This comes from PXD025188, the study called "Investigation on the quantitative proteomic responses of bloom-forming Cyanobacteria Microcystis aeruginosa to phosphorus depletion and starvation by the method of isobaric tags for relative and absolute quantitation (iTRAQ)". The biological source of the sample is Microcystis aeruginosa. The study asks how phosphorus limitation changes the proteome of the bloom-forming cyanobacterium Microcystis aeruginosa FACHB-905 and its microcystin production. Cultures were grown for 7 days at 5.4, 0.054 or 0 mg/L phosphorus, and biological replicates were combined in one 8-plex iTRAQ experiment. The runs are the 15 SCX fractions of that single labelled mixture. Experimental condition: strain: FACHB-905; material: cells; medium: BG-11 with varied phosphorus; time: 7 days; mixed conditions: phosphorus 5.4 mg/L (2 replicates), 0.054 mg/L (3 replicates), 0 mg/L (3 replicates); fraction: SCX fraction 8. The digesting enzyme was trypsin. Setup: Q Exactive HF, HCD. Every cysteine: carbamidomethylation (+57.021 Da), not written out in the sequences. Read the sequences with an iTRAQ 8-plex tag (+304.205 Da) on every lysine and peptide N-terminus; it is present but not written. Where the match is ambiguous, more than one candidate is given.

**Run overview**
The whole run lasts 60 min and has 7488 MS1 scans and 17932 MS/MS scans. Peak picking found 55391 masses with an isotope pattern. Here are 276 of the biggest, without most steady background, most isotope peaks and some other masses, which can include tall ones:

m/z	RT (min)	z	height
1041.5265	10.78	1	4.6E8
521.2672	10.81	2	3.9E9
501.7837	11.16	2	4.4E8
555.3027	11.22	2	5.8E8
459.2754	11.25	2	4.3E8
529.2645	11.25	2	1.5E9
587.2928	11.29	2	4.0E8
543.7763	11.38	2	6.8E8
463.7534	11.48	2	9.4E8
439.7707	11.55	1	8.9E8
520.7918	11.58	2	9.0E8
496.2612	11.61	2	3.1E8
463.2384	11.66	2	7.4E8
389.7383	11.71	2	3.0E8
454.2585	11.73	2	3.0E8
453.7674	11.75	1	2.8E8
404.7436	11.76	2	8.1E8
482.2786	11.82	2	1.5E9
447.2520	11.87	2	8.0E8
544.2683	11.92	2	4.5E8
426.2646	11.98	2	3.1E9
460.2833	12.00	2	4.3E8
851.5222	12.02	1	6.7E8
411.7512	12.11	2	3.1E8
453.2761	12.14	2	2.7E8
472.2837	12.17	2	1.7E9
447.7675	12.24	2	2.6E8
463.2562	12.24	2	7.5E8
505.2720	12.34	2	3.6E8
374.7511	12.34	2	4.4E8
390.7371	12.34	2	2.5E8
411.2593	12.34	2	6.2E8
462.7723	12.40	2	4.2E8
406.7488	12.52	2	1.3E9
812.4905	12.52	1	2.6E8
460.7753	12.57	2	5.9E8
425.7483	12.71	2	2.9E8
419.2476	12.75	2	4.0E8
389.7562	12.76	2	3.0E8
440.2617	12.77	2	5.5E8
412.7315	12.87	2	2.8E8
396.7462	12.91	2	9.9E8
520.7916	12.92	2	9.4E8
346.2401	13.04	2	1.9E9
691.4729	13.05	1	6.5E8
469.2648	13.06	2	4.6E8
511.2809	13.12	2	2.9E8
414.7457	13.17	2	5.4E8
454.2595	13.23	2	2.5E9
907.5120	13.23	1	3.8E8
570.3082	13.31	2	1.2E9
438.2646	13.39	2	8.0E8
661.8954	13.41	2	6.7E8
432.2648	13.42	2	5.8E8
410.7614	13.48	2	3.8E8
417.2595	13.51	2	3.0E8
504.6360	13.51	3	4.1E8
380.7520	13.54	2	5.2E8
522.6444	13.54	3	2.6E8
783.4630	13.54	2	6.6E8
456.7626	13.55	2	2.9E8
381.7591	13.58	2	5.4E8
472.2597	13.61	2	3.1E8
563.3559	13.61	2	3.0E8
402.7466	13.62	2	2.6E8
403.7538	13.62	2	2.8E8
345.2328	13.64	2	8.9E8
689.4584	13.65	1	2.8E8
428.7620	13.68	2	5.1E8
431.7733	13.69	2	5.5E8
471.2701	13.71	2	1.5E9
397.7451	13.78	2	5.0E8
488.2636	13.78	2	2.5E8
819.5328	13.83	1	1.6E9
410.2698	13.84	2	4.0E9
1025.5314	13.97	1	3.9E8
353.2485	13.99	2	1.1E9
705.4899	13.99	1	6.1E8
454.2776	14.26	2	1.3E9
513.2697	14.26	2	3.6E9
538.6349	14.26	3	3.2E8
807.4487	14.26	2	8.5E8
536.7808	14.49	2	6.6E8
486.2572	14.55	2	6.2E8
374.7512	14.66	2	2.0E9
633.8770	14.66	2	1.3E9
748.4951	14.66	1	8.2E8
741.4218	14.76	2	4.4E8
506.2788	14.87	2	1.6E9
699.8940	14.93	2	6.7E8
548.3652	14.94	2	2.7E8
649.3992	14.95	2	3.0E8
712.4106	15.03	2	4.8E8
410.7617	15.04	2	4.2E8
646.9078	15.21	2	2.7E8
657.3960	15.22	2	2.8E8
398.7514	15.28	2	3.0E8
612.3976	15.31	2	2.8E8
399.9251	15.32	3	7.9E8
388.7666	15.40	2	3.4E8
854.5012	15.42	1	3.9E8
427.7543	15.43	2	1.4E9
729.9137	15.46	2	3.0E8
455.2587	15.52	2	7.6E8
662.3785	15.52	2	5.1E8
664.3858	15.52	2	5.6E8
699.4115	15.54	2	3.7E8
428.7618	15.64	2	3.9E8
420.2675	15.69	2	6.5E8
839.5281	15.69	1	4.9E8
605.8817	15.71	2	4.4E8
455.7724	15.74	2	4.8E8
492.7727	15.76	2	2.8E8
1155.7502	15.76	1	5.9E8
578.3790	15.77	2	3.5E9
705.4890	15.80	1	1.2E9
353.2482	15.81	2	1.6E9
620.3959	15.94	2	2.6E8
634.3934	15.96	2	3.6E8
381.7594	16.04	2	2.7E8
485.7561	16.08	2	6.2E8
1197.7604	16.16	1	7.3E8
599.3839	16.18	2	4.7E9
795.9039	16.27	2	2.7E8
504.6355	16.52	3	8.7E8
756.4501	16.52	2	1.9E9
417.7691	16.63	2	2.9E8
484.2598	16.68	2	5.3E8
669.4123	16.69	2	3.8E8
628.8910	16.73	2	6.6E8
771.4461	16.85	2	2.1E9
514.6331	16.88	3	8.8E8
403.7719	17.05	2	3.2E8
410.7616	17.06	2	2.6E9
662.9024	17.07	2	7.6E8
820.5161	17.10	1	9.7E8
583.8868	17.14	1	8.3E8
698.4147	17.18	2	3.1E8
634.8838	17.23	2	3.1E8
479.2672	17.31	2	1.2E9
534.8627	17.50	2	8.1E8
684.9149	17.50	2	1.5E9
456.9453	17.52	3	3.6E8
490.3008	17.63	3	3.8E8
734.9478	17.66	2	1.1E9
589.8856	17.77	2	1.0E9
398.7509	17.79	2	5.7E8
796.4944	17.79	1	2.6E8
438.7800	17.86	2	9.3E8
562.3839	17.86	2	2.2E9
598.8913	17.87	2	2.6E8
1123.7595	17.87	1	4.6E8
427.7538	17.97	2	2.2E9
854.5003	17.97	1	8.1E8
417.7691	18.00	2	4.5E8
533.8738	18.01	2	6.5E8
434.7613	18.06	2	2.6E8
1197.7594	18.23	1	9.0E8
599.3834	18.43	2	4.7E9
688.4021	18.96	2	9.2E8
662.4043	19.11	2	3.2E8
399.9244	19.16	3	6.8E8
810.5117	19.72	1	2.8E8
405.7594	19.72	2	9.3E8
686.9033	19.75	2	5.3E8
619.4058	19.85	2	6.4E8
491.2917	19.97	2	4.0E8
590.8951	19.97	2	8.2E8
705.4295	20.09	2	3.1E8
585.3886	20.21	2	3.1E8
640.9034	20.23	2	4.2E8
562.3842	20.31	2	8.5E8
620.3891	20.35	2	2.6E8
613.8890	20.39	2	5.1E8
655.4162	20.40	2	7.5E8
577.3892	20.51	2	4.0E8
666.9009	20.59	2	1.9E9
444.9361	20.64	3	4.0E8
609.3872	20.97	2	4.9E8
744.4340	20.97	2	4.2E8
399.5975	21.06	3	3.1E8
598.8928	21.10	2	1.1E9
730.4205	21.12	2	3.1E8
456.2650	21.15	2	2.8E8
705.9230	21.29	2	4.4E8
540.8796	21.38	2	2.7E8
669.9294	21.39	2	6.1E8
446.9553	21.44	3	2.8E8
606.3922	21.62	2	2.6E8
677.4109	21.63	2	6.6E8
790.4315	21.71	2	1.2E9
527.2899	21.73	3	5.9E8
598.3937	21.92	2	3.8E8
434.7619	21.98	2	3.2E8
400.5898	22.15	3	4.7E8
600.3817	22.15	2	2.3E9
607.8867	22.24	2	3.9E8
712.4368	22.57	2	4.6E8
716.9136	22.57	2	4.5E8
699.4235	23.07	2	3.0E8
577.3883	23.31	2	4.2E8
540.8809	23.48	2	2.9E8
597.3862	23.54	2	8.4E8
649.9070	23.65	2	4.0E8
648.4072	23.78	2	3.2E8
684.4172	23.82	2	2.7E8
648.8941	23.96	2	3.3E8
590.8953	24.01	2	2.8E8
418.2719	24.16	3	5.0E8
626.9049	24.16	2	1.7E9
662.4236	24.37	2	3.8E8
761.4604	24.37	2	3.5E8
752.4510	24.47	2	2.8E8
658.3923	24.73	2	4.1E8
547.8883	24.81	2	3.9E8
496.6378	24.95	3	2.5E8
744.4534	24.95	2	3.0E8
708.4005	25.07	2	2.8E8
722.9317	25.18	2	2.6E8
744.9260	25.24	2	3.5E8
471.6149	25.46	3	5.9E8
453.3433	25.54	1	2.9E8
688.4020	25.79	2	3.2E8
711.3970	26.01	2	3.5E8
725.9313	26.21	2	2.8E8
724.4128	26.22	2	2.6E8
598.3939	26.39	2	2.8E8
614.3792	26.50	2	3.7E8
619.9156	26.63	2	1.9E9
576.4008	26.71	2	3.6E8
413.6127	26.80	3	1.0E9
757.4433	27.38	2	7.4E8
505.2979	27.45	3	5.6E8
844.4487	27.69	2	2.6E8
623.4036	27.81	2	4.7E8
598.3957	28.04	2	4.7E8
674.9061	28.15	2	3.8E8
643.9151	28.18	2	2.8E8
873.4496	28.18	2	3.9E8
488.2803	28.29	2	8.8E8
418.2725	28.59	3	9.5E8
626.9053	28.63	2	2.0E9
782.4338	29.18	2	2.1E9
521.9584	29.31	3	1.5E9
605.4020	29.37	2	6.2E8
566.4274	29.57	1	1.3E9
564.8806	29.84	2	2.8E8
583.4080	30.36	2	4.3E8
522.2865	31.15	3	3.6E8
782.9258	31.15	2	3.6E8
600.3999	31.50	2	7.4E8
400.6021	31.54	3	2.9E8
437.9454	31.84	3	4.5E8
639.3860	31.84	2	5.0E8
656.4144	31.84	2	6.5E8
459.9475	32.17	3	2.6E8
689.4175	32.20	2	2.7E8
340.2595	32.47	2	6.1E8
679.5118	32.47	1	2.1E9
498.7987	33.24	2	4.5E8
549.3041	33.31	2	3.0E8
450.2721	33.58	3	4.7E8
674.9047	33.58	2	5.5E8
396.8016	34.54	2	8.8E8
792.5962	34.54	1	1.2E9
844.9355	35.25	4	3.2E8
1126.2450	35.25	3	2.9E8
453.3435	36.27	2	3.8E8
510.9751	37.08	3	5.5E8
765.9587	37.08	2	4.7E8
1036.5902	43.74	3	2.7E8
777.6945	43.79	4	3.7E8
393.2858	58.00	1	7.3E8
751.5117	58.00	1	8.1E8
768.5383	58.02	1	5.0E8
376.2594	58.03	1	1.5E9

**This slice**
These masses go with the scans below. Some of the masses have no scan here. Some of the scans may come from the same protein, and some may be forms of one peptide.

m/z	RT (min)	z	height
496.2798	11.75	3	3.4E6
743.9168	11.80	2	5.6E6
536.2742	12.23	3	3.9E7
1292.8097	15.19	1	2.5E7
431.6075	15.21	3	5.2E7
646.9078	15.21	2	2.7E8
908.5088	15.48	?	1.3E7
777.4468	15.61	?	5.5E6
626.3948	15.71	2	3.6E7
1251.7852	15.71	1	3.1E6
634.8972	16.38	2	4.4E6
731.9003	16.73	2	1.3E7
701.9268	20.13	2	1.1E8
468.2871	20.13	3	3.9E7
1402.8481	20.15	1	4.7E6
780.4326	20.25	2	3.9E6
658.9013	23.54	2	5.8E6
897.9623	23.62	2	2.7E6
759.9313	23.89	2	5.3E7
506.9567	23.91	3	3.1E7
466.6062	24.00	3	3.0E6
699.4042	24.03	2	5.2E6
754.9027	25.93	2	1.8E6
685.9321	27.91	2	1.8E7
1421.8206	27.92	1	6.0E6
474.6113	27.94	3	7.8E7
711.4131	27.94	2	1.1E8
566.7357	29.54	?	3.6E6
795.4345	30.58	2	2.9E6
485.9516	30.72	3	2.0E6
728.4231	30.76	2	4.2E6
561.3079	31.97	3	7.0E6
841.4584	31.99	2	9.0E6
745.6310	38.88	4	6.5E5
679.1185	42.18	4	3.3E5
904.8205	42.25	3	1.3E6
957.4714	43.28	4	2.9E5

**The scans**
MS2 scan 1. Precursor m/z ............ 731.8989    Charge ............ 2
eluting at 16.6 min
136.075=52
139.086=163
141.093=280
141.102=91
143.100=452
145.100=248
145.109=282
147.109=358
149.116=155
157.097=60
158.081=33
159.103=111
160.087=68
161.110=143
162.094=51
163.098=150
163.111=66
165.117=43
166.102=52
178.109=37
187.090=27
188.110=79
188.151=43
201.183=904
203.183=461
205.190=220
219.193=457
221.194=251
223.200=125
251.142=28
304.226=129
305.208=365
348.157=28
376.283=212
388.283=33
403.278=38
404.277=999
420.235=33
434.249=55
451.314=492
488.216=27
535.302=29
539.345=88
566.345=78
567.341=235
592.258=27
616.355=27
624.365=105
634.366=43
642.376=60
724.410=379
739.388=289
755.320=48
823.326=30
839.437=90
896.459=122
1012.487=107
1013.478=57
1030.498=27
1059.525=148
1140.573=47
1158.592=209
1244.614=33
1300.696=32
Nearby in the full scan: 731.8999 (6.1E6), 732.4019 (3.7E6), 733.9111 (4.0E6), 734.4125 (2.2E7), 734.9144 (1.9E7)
Peak assignments:
- y1, 451.314
- y2, 566.345
- y4, 724.410
- y5, 839.437
- y6, 896.459
- y7, 1059.525
- b1, 404.277
- b2, 567.341
- b3, 624.365
- b4, 739.388
- b7, 1012.487
- a1, 376.283
- a2, 539.345
- Imm-Y, 136.075
Best hit: VYGN[+0.9840]GTDK
Chance of being right: 99%

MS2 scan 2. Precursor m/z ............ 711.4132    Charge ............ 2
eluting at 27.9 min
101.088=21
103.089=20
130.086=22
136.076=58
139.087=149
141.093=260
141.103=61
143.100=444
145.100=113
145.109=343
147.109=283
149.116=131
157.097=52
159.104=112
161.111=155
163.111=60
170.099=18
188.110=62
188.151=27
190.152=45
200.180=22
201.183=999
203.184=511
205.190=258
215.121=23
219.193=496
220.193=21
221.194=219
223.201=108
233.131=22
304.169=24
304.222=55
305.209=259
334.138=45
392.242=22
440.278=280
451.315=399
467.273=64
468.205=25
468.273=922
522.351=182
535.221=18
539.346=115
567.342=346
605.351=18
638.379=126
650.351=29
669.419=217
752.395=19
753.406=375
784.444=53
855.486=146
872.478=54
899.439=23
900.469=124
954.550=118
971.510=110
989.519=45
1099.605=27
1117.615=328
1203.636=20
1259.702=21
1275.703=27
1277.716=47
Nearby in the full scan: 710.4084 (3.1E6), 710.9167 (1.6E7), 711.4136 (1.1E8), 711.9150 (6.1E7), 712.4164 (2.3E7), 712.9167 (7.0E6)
Peak assignments:
- y1, 451.315
- y2, 522.351
- y3, 669.419
- y4, 784.444
- y5, 855.486
- y6, 954.550
- b1, 468.273
- b2, 567.342
- b3, 638.379
- b4, 753.406
- b5, 900.469
- b6, 971.510
- a1, 440.278
- a2, 539.346
- a5, 872.478
- internal ADF, 334.138
- Imm-Y, 136.076
- intact tag, 305.209
Best hit: YVADFAK
Chance of being right: 99%

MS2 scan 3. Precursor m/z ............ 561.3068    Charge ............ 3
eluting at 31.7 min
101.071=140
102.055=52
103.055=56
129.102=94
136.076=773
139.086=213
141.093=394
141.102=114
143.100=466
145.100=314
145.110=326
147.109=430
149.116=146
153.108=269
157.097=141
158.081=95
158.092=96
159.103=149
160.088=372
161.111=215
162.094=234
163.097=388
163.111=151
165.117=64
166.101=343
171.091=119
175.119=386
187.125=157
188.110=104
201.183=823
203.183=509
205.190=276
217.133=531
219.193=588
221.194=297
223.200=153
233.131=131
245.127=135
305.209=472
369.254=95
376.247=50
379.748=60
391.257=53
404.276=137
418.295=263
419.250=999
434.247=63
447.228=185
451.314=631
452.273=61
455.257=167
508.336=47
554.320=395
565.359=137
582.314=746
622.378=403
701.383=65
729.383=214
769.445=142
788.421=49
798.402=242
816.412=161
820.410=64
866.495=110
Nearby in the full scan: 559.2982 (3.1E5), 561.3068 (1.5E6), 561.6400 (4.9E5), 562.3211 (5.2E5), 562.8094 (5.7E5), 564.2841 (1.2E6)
Peak assignments:
- y1, 451.314
- y2, 565.359
- y3, 622.378
- y4, 769.445
- y5, 866.495
- b1, 419.250
- b2, 582.314
- b3, 729.383
- b4, 816.412
- b4-H2O, 798.402
- a1, 391.257
- a2, 554.320
- a3, 701.383
- a4, 788.421
- Imm-Y, 136.076
- intact tag, 305.209
Best hit: NYFSPFGNK
Chance of being right: 99%

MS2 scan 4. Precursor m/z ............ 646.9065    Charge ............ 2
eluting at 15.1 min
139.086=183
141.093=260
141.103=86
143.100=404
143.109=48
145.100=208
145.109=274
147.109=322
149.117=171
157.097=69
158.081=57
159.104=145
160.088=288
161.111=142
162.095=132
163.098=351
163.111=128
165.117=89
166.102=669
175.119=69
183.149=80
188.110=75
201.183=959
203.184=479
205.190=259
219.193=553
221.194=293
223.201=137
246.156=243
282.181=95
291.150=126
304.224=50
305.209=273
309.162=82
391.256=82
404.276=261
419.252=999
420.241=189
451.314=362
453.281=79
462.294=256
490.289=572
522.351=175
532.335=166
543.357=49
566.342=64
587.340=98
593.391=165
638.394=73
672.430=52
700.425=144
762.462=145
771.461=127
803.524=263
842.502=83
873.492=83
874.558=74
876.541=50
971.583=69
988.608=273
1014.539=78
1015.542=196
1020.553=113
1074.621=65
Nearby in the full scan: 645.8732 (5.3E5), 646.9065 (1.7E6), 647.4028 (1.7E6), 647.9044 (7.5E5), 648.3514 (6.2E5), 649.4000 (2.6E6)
Peak assignments:
- y1, 451.314
- y2, 522.351
- y3, 593.391
- y5, 803.524
- y6, 874.558
- b1, 419.252
- b2, 490.289
- b3, 587.340
- b4, 700.425
- b5, 771.461
- b6, 842.502
- a1, 391.256
- a2, 462.294
- a4, 672.430
- prec-NH3++, 638.394
- internal API, 282.181
- intact tag, 305.209
Best hit: NAPIAAK
Chance of being right: 99%

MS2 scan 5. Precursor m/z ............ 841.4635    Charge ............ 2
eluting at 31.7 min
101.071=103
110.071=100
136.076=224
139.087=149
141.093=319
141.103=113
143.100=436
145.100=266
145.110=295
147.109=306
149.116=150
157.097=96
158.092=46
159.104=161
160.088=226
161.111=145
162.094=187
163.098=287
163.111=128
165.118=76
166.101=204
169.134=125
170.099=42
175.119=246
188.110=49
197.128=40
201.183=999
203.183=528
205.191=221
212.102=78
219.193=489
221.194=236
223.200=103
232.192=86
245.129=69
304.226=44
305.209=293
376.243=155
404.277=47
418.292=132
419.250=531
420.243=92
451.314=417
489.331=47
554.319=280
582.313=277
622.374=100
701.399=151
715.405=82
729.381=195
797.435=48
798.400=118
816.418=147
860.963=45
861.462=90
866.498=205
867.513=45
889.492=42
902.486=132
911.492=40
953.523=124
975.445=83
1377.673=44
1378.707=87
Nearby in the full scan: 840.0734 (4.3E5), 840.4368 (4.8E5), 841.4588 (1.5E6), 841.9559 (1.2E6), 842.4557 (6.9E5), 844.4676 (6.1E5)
The same neutral mass as scan 3, in a different charge state and at about the same time. The peaks in common include scan 3's b1, b2, b3, b4, y1, y3 and y5.
Peak assignments:
- y1, 451.314
- y3, 622.374
- y5, 866.498
- y6, 953.523
- b1, 419.250
- b2, 582.313
- b3, 729.381
- b4, 816.418
- b4-H2O, 798.400
- a2, 554.319
- a3, 701.399
- Imm-Y, 136.076
- intact tag, 305.209
Best hit: NYFSPFGNK
Chance of being right: 99%

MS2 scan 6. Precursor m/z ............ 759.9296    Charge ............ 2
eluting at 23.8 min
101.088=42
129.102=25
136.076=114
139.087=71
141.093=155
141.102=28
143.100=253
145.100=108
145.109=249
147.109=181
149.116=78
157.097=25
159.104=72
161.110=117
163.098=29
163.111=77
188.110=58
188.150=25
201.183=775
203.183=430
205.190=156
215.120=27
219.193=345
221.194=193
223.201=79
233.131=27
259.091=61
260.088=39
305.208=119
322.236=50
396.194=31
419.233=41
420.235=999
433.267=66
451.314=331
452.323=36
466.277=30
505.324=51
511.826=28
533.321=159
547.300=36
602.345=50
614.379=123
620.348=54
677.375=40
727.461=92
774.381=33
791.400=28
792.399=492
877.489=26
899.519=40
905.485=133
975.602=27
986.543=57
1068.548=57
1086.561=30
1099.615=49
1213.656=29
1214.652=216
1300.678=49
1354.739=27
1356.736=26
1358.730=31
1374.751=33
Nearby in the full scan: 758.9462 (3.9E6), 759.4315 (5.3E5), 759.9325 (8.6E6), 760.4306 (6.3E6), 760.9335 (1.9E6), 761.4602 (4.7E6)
Peak assignments:
- y1, 451.314
- y2, 614.379
- y3, 727.461
- y5, 899.519
- y6, 986.543
- y7, 1099.615
- b1, 420.235
- b2, 533.321
- b3, 620.348
- b4, 677.375
- b5, 792.399
- b6, 905.485
- b7, 1068.548
- b3-H2O, 602.345
- b5-H2O, 774.381
- a2, 505.324
- a6, 877.489
- internal SGD, 260.088
- Imm-Y, 136.076
Best hit: DISGDIYK
Chance of being right: 99%

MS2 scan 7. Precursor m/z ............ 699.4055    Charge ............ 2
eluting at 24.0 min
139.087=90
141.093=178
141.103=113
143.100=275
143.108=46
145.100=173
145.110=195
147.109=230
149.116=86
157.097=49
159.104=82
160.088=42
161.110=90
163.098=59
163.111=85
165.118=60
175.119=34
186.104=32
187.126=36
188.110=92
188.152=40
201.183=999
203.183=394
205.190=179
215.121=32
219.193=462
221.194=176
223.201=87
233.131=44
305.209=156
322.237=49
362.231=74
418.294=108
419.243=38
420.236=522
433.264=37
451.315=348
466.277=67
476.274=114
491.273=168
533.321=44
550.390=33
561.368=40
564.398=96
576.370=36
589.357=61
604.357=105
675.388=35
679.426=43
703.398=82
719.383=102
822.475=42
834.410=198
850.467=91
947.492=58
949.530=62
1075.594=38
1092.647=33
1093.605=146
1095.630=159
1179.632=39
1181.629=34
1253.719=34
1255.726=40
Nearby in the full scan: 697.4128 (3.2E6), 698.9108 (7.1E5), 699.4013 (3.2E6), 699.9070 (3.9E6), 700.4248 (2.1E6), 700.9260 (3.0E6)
Peak assignments:
- y1, 451.315
- y2, 564.398
- y3, 679.426
- b1, 420.236
- b2, 533.321
- b3, 604.357
- b4, 719.383
- b5, 834.410
- b6, 947.492
- intact tag, 305.209
Best hit: DIADDLK
Chance of being right: 95%

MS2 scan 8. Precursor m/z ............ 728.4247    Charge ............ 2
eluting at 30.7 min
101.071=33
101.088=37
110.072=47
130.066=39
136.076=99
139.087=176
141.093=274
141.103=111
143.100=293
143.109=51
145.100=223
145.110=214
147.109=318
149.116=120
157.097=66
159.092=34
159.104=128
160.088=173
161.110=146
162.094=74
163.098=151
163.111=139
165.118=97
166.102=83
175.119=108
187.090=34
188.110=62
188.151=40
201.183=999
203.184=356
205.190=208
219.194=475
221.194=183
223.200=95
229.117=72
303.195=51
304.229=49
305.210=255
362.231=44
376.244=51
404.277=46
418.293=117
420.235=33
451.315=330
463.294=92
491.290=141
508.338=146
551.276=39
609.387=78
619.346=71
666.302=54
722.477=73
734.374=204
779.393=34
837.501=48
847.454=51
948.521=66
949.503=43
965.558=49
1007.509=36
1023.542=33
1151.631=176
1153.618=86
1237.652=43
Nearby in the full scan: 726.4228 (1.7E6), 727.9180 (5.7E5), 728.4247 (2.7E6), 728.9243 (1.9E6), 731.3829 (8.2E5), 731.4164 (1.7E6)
Peak assignments:
- y1, 451.315
- y2, 508.338
- y3, 609.387
- y4, 722.477
- y5, 837.501
- y6, 965.558
- b1, 491.290
- b2, 619.346
- b3, 734.374
- b4, 847.454
- b5, 948.521
- a1, 463.294
- Imm-Q, 101.071
- Imm-W, 159.092
- intact tag, 305.210
Best hit: WQDLTGK
Chance of being right: 95%

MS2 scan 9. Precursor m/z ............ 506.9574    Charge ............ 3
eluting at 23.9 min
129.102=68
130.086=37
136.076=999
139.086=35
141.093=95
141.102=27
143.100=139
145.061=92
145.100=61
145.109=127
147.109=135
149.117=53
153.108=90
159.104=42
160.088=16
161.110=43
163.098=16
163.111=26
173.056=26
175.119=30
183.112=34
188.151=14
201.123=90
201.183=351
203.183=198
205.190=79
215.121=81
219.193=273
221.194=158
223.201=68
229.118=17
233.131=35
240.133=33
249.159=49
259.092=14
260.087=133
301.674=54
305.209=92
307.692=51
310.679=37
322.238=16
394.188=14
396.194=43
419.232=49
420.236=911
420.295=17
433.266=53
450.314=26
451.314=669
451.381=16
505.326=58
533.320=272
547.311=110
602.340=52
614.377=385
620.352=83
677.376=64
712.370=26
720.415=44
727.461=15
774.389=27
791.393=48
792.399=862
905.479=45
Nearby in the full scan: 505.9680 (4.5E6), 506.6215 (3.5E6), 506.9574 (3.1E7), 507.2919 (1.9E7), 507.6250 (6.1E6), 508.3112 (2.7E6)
Same neutral mass as scan 6, in a different charge state and at about the same time. Recurring here: that scan's b2, b3, b4, b5, b6, y1, y2 and y3.
Peak assignments:
- y1, 451.314
- y2, 614.377
- y2++, 307.692
- y3, 727.461
- b1, 420.236
- b2, 533.320
- b3, 620.352
- b4, 677.376
- b5, 792.399
- b6, 905.479
- b3-H2O, 602.340
- b5-H2O, 774.389
- a2, 505.326
- internal SG, 145.061
- internal GD, 173.056
- internal IS-H2O, 183.112
- internal IS, 201.123
- internal DI, 229.118
- internal SGD, 260.087
- Imm-Y, 136.076
- intact tag, 305.209
Best hit: DISGDIYK
Chance of being right: 99%

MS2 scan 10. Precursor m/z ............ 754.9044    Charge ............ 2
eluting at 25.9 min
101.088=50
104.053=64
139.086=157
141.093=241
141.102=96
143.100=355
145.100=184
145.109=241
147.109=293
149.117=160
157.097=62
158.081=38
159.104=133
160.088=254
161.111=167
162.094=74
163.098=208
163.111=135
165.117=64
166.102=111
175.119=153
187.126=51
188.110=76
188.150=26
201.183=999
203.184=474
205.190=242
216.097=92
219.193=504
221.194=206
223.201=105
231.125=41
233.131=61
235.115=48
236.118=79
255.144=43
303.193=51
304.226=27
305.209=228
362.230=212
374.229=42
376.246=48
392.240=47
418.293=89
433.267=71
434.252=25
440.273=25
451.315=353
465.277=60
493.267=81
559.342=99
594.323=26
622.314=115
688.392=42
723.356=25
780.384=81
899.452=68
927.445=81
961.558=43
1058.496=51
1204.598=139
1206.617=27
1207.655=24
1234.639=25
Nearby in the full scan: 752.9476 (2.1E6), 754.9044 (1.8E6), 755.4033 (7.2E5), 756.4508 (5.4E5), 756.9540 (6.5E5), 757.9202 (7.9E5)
Peak assignments:
- y1, 451.315
- b1, 362.230
- b2, 493.267
- b3, 622.314
- b4, 723.356
- b5, 780.384
- b6, 927.445
- b7, 1058.496
- a2, 465.277
- a3, 594.323
- a6, 899.452
- Imm-M, 104.053
- intact tag, 305.209
Best hit: GMQ[+0.9840]TGFMK
Chance of being right: 85%

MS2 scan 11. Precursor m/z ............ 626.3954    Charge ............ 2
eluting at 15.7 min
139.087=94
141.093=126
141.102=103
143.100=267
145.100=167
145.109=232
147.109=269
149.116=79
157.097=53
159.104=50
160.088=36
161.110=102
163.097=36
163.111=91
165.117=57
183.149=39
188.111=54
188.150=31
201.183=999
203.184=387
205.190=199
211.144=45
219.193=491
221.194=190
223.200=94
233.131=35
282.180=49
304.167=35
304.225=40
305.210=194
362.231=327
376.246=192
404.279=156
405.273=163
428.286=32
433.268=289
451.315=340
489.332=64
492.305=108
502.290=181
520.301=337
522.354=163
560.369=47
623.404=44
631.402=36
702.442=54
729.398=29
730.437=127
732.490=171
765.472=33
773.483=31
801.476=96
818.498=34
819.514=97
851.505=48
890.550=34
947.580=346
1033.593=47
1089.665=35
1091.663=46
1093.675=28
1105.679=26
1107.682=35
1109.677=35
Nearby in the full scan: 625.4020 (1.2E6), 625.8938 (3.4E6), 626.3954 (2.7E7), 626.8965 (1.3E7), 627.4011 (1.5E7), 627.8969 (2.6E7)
Peak assignments:
- y1, 451.315
- y2, 522.354
- y4, 732.490
- y5, 819.514
- y6, 890.550
- b1, 362.231
- b2, 433.268
- b3, 520.301
- b5, 730.437
- b6, 801.476
- b3-H2O, 502.290
- a2, 405.273
- a3, 492.305
- a5, 702.442
- a6, 773.483
- internal PLA, 282.180
- intact tag, 305.210
Best hit: GASPLAK
Chance of being right: 90%

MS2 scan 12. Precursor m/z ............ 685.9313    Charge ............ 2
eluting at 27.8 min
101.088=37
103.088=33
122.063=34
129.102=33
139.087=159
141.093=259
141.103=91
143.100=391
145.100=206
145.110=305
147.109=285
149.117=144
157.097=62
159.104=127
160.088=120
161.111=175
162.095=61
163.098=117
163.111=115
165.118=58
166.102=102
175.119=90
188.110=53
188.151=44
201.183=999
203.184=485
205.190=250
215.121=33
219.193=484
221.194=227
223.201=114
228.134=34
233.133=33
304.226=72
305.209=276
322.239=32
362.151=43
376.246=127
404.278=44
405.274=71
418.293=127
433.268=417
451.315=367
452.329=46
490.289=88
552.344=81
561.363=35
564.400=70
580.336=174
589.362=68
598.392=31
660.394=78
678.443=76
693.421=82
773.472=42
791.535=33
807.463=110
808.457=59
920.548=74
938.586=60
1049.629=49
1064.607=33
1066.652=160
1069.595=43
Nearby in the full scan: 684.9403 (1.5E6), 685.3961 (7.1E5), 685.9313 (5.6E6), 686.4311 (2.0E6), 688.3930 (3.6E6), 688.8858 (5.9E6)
Peak assignments:
- y1, 451.315
- y2, 598.392
- b1, 376.246
- b2, 490.289
- b3, 589.362
- b4, 660.394
- b5, 773.472
- b6, 920.548
- a3, 561.363
- intact tag, 305.209
Best hit: ANVALFK
Chance of being right: 70%

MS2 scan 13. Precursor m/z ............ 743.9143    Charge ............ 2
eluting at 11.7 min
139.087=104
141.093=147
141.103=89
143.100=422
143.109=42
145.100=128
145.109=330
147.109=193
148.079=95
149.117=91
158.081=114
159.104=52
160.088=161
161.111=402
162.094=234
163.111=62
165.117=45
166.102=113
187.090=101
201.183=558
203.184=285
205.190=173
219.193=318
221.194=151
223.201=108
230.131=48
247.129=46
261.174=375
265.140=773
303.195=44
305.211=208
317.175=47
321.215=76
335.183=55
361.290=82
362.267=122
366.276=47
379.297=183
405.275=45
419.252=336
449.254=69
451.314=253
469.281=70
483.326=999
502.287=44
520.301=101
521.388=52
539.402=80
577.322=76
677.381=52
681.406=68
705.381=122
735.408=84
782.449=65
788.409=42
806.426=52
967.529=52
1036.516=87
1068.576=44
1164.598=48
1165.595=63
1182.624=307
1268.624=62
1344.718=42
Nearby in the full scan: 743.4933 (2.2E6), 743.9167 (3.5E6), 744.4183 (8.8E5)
Peak assignments:
- y1, 451.314
- y3, 681.406
- y4, 782.449
- y6, 967.529
- y7, 1068.576
- b1, 419.252
- b2, 520.301
- b3, 577.322
- b4, 705.381
- b5, 806.426
- b7, 1036.516
- b2-H2O, 502.287
- b5-H2O, 788.409
- a4, 677.381
- prec-NH3++, 735.408
- intact tag, 305.211
Best hit: NTGQTTEK
Chance of being right: 85%

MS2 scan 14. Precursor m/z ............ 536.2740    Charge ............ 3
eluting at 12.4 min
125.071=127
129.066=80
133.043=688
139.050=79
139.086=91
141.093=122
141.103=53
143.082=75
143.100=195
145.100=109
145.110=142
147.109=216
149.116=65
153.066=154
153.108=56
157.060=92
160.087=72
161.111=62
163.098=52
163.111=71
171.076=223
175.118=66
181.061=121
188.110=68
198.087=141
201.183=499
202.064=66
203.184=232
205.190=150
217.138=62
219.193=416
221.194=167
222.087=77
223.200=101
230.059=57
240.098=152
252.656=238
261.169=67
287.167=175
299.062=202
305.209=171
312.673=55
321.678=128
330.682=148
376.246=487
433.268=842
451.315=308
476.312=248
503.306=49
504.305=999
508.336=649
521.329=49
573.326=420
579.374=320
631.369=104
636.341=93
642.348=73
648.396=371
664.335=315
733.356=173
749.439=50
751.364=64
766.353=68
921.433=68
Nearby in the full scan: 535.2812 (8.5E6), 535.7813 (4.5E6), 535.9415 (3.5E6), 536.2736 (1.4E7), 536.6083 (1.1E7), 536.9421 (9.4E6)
Peak assignments: nothing assigned
Best hit: no peptide assigned

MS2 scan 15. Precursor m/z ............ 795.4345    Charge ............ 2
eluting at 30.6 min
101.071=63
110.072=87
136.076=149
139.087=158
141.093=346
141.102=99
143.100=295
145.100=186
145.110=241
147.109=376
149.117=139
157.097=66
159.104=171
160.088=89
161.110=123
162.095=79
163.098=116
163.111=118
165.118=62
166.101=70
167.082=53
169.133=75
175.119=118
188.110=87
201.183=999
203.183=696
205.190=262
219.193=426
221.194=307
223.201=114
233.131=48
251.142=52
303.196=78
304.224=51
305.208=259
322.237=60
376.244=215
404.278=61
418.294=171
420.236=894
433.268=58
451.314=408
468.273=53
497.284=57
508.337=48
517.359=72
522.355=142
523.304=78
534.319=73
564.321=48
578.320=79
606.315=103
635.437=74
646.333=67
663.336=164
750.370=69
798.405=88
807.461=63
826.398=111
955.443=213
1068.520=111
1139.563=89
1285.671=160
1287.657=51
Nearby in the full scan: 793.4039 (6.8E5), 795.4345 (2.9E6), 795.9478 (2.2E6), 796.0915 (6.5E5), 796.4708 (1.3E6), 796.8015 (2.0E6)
Peak assignments:
- y1, 451.314
- y2, 522.355
- y3, 635.437
- b1, 420.236
- b2, 606.315
- b3, 663.336
- b4, 826.398
- b5, 955.443
- b6, 1068.520
- b7, 1139.563
- a2, 578.320
- a4, 798.405
- Imm-Y, 136.076
Best hit: DWGYELAK
Chance of being right: 90%

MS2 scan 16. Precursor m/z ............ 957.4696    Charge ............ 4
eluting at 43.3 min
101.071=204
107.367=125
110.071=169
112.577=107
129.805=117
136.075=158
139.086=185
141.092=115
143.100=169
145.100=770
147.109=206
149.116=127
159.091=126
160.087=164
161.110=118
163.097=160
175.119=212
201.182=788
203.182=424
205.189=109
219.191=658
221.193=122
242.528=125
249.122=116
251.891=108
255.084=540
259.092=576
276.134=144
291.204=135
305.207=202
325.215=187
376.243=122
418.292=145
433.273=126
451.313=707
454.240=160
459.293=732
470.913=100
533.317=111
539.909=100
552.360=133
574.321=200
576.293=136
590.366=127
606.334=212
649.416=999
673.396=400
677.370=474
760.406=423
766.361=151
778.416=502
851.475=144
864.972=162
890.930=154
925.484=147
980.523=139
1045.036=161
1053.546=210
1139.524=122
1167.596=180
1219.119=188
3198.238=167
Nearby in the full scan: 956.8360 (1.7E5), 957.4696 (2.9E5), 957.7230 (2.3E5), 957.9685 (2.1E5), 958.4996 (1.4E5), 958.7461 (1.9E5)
Peak assignments:
- y1, 451.313
- y2, 552.360
- y3, 649.416
- y5, 851.475
- b3, 606.334
- b4, 677.370
- b5, 778.416
- b6, 925.484
- b7, 1053.546
- b5-H2O, 760.406
- Imm-Q, 101.071
- Imm-H, 110.071
- Imm-Y, 136.075
- intact tag, 305.207
Best hit: TAEATFQNLDSSEISLTDVSHYFDSDPTK
Chance of being right: 90%

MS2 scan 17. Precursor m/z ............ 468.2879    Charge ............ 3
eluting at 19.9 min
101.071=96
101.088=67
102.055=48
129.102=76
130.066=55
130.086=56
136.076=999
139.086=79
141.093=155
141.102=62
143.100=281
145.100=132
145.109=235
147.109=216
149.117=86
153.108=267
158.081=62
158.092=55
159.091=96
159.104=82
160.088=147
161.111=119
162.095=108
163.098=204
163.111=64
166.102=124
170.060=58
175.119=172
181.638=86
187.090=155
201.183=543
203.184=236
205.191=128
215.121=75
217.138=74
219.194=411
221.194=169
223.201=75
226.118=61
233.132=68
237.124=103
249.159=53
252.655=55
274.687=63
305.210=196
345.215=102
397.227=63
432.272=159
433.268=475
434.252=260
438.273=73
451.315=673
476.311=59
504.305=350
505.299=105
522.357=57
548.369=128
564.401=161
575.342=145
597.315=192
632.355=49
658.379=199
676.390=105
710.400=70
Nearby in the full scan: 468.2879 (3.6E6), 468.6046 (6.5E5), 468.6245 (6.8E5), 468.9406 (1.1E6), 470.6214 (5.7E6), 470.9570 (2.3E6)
Peak assignments:
- y1, 451.315
- y2, 564.401
- b1, 433.268
- b2, 504.305
- b3, 575.342
- b4, 676.390
- b4-H2O, 658.379
- a2, 476.311
- Imm-Q, 101.071
- Imm-Y, 136.076
- intact tag, 305.210
Best hit: QAATYLK
Chance of being right: 95%

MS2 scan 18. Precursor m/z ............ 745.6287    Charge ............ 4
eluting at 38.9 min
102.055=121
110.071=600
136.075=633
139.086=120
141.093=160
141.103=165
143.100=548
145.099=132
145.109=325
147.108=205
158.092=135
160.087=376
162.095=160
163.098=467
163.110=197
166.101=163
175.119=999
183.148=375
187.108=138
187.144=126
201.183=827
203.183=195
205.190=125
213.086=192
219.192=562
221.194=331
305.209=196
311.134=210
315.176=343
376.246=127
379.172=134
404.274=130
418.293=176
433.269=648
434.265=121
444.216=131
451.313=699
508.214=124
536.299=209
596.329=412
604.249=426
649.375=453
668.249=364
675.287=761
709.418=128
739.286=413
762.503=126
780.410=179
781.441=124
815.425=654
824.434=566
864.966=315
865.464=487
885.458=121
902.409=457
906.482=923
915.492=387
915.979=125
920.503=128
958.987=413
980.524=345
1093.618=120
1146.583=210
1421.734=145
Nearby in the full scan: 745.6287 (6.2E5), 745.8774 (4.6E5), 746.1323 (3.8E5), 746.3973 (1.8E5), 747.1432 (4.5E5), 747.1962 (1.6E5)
Peak assignments:
- y1, 175.119
- y3, 379.172
- y4, 508.214
- y5, 668.249
- y6, 739.286
- b1, 433.269
- b2, 596.329
- b3, 709.418
- b4, 824.434
- b6, 980.524
- b7, 1093.618
- b10, 1421.734
- b12++, 815.425
- b13++, 864.966
- b14++, 915.492
- y1-NH3, 158.092
- y3-CH4SO, 315.176
- y4-CH4SO, 444.216
- y5-CH4SO, 604.249
- y6-CH4SO, 675.287
- y9-CH4SO, 902.409
- b5-NH3, 906.482
- Imm-E, 102.055
- Imm-H, 110.071
- Imm-Y, 136.075
- intact tag, 305.209
- b13++ M+1, 865.464
Best hit: QYIDVGIAEQHAVTLAGGLACEGM[+15.9949]R
Chance of being right: 99%

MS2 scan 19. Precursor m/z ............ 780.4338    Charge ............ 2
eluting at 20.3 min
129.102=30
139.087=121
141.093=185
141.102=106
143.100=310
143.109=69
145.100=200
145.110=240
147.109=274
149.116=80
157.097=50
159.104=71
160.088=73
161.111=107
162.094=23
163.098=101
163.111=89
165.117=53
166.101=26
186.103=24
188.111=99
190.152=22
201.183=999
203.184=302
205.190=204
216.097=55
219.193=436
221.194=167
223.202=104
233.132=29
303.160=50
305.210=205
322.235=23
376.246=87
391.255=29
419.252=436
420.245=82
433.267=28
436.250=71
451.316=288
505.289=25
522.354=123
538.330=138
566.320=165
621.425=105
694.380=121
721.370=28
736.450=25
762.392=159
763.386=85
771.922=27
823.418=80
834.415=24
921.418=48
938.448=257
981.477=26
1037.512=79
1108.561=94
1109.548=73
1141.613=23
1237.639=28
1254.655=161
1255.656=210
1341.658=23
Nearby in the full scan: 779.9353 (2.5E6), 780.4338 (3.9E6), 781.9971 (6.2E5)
Peak assignments:
- y1, 451.316
- y2, 522.354
- y3, 621.425
- y4, 736.450
- b1, 419.252
- b2, 566.320
- b3, 694.380
- b4, 823.418
- b5, 938.448
- b6, 1037.512
- b7, 1108.561
- b5-NH3, 921.418
- a1, 391.255
- a2, 538.330
- intact tag, 305.210
Best hit: NFQEDVAK picked at isotope +1
Chance of being right: 99%

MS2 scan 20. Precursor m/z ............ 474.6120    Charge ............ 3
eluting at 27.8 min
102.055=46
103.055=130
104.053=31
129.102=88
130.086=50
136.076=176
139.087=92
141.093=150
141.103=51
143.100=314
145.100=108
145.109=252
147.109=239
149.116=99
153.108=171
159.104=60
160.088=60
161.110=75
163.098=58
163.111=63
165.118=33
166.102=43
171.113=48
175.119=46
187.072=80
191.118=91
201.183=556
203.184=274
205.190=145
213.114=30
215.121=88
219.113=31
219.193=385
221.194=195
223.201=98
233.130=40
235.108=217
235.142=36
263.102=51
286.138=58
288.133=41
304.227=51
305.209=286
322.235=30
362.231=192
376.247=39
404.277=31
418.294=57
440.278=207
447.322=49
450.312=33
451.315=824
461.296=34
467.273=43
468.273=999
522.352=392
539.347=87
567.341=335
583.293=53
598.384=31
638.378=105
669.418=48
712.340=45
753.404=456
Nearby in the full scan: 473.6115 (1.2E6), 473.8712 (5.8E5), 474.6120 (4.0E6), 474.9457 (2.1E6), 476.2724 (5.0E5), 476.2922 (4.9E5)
The same neutral mass as scan 2, in a different charge state and at about the same time. The peaks in common include scan 2's b1, b2, b3, b4, y1, y2 and y3.
Peak assignments:
- y1, 451.315
- y2, 522.352
- y3, 669.418
- b1, 468.273
- b2, 567.341
- b3, 638.378
- b4, 753.404
- a1, 440.278
- a2, 539.347
- internal VAD, 286.138
- Imm-Y, 136.076
- intact tag, 305.209
Best hit: YVADFAK
Chance of being right: 99%

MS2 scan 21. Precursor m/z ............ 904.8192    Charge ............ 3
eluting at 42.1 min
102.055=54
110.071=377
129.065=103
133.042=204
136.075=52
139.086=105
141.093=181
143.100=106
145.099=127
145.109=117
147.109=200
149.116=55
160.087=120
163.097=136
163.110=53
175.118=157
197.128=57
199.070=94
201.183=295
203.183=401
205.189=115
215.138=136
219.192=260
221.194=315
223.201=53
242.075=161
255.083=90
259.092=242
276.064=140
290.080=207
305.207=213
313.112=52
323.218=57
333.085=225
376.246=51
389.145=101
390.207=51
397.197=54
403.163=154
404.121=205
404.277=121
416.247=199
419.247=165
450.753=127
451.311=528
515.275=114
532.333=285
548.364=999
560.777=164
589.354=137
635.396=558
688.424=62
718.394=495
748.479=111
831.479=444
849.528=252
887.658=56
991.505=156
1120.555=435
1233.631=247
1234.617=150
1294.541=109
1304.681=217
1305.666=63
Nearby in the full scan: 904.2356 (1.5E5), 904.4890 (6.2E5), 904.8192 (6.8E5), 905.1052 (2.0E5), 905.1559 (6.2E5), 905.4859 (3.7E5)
Peak assignments:
- y1, 451.311
- y2, 548.364
- y3, 635.396
- y4, 748.479
- y5, 849.528
- b1, 419.247
- b2, 532.333
- b3, 589.354
- b4, 718.394
- b5, 831.479
- b6, 991.505
- b7, 1120.555
- b8, 1233.631
- internal AG, 129.065
- internal LT, 215.138
- internal CD, 276.064
- internal CE, 290.080
- internal GCD, 333.085
- internal CDL, 389.145
- internal EIC, 403.163
- internal AGCD, 404.121
- Imm-E, 102.055
- Imm-C(cam), 133.042
- intact tag, 305.207
Best hit: NIGEICELAGCDLLTISPK picked at isotope +1
Chance of being right: 99%

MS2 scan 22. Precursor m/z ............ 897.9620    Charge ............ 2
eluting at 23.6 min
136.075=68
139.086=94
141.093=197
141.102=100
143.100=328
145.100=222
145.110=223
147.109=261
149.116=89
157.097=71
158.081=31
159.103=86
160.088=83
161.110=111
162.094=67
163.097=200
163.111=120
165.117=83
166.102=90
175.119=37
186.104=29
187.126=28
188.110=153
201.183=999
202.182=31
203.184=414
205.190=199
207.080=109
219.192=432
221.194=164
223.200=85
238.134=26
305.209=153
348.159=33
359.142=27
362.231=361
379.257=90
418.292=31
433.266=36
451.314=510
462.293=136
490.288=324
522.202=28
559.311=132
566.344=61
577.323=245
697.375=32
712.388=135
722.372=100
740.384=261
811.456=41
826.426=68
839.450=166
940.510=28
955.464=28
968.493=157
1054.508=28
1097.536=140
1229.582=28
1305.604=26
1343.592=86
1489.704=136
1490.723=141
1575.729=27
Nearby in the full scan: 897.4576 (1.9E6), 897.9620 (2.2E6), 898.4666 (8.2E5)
Peak assignments:
- y1, 451.314
- y2, 566.344
- y3, 697.375
- y4, 826.426
- y5, 955.464
- b1, 362.231
- b2, 490.288
- b3, 577.323
- b4, 740.384
- b5, 839.450
- b6, 968.493
- b7, 1097.536
- b9, 1343.592
- b3-H2O, 559.311
- b4-H2O, 722.372
- a2, 462.293
- a4, 712.388
- a5, 811.456
- Imm-Y, 136.075
- intact tag, 305.209
Best hit: GQSYVEEMDK picked at isotope +1
Chance of being right: 99%

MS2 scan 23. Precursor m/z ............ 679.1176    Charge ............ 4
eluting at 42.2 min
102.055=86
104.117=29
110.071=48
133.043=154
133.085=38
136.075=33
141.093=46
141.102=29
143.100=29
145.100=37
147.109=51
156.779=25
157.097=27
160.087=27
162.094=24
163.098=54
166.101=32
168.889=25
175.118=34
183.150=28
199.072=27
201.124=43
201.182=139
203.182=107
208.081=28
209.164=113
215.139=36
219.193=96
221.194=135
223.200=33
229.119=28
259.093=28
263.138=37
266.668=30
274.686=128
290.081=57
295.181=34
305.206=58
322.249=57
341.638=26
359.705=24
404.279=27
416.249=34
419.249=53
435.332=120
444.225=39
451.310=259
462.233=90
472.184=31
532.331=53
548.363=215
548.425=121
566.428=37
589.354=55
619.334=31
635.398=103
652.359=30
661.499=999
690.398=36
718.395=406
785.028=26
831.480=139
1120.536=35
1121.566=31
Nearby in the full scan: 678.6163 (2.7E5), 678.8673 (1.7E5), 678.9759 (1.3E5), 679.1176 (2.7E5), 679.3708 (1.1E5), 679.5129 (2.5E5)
Peak assignments:
- y1, 451.310
- y2, 548.363
- y2++, 274.686
- y3, 635.398
- b1, 419.249
- b2, 532.331
- b3, 589.354
- b4, 718.395
- b5, 831.480
- b7, 1120.536
- a4, 690.398
- Imm-E, 102.055
- Imm-C(cam), 133.043
- intact tag, 305.206
Best hit: NIGEICELAGCDLLTISPK picked at isotope +2
Chance of being right: 90%

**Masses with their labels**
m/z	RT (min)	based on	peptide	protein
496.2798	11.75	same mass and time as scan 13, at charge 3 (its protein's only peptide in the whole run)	NTGQTTEK	clpP (rests on one peptide)
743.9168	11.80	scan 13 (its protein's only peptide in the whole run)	NTGQTTEK	clpP (rests on one peptide)
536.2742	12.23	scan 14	unknown	-
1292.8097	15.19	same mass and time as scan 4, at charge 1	NAPIAAK	atpG
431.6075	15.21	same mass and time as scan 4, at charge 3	NAPIAAK	atpG
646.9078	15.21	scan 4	NAPIAAK	atpG
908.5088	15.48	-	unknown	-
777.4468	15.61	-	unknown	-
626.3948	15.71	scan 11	GASPLAK	leuS
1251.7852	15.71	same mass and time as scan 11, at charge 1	GASPLAK	leuS
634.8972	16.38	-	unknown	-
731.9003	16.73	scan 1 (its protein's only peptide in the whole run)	VYGN[+0.9840]GTDK	Putative peptidase (B0JRV4) (rests on one peptide)
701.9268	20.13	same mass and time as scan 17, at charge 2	QAATYLK	SLH domain-containing protein (B0JSM4)
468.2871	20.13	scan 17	QAATYLK	SLH domain-containing protein (B0JSM4)
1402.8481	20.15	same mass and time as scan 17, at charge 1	QAATYLK	SLH domain-containing protein (B0JSM4)
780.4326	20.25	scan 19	NFQEDVAK picked at isotope +1	chlH
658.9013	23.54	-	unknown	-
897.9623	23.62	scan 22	GQSYVEEMDK picked at isotope +1	pds
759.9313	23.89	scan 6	DISGDIYK	SLH domain-containing protein (B0JSM4)
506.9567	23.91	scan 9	DISGDIYK	SLH domain-containing protein (B0JSM4)
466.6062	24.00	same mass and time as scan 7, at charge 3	DIADDLK	chlH
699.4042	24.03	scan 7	DIADDLK	chlH
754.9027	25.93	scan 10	GMQ[+0.9840]TGFMK	SLH domain-containing protein (B0JSM4)
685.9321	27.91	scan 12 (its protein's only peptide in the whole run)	ANVALFK (uncertain)	Penicillin-binding protein (B0JP57), if the peptide is right (rests on one peptide)
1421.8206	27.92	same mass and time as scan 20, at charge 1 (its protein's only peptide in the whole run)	YVADFAK	rpe (rests on one peptide)
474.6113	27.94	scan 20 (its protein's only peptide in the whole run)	YVADFAK	rpe (rests on one peptide)
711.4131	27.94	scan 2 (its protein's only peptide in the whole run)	YVADFAK	rpe (rests on one peptide)
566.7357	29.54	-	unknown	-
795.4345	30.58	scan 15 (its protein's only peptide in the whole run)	DWGYELAK	icd (rests on one peptide)
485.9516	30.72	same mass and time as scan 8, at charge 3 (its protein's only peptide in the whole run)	WQDLTGK	Sulfolipid biosynthesis protein (B0JW04) (rests on one peptide)
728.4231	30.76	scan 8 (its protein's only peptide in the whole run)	WQDLTGK	Sulfolipid biosynthesis protein (B0JW04) (rests on one peptide)
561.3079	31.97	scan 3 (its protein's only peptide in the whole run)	NYFSPFGNK	pilB (rests on one peptide)
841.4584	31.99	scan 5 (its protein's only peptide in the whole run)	NYFSPFGNK	pilB (rests on one peptide)
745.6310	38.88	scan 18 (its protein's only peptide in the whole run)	QYIDVGIAEQHAVTLAGGLACEGM[+15.9949]R	dxs (rests on one peptide)
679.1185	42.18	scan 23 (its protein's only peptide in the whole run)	NIGEICELAGCDLLTISPK picked at isotope +2	tal (rests on one peptide)
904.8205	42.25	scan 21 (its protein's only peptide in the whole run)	NIGEICELAGCDLLTISPK picked at isotope +1	tal (rests on one peptide)
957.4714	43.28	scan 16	TAEATFQNLDSSEISLTDVSHYFDSDPTK	chlH

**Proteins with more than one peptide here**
- Scans 6, 9, 10 and 17: 3 peptides of SLH domain-containing protein (MAE_43600, B0JSM4). These scans cover residues 139-146, 201-208 and 313-319 of its 396 residues.
- Scans 7, 16 and 19: 3 peptides of magnesium chelatase (chlH, B0JSZ7). These scans cover residues 72-79, 257-263 and 1151-1179 of its 1328 residues.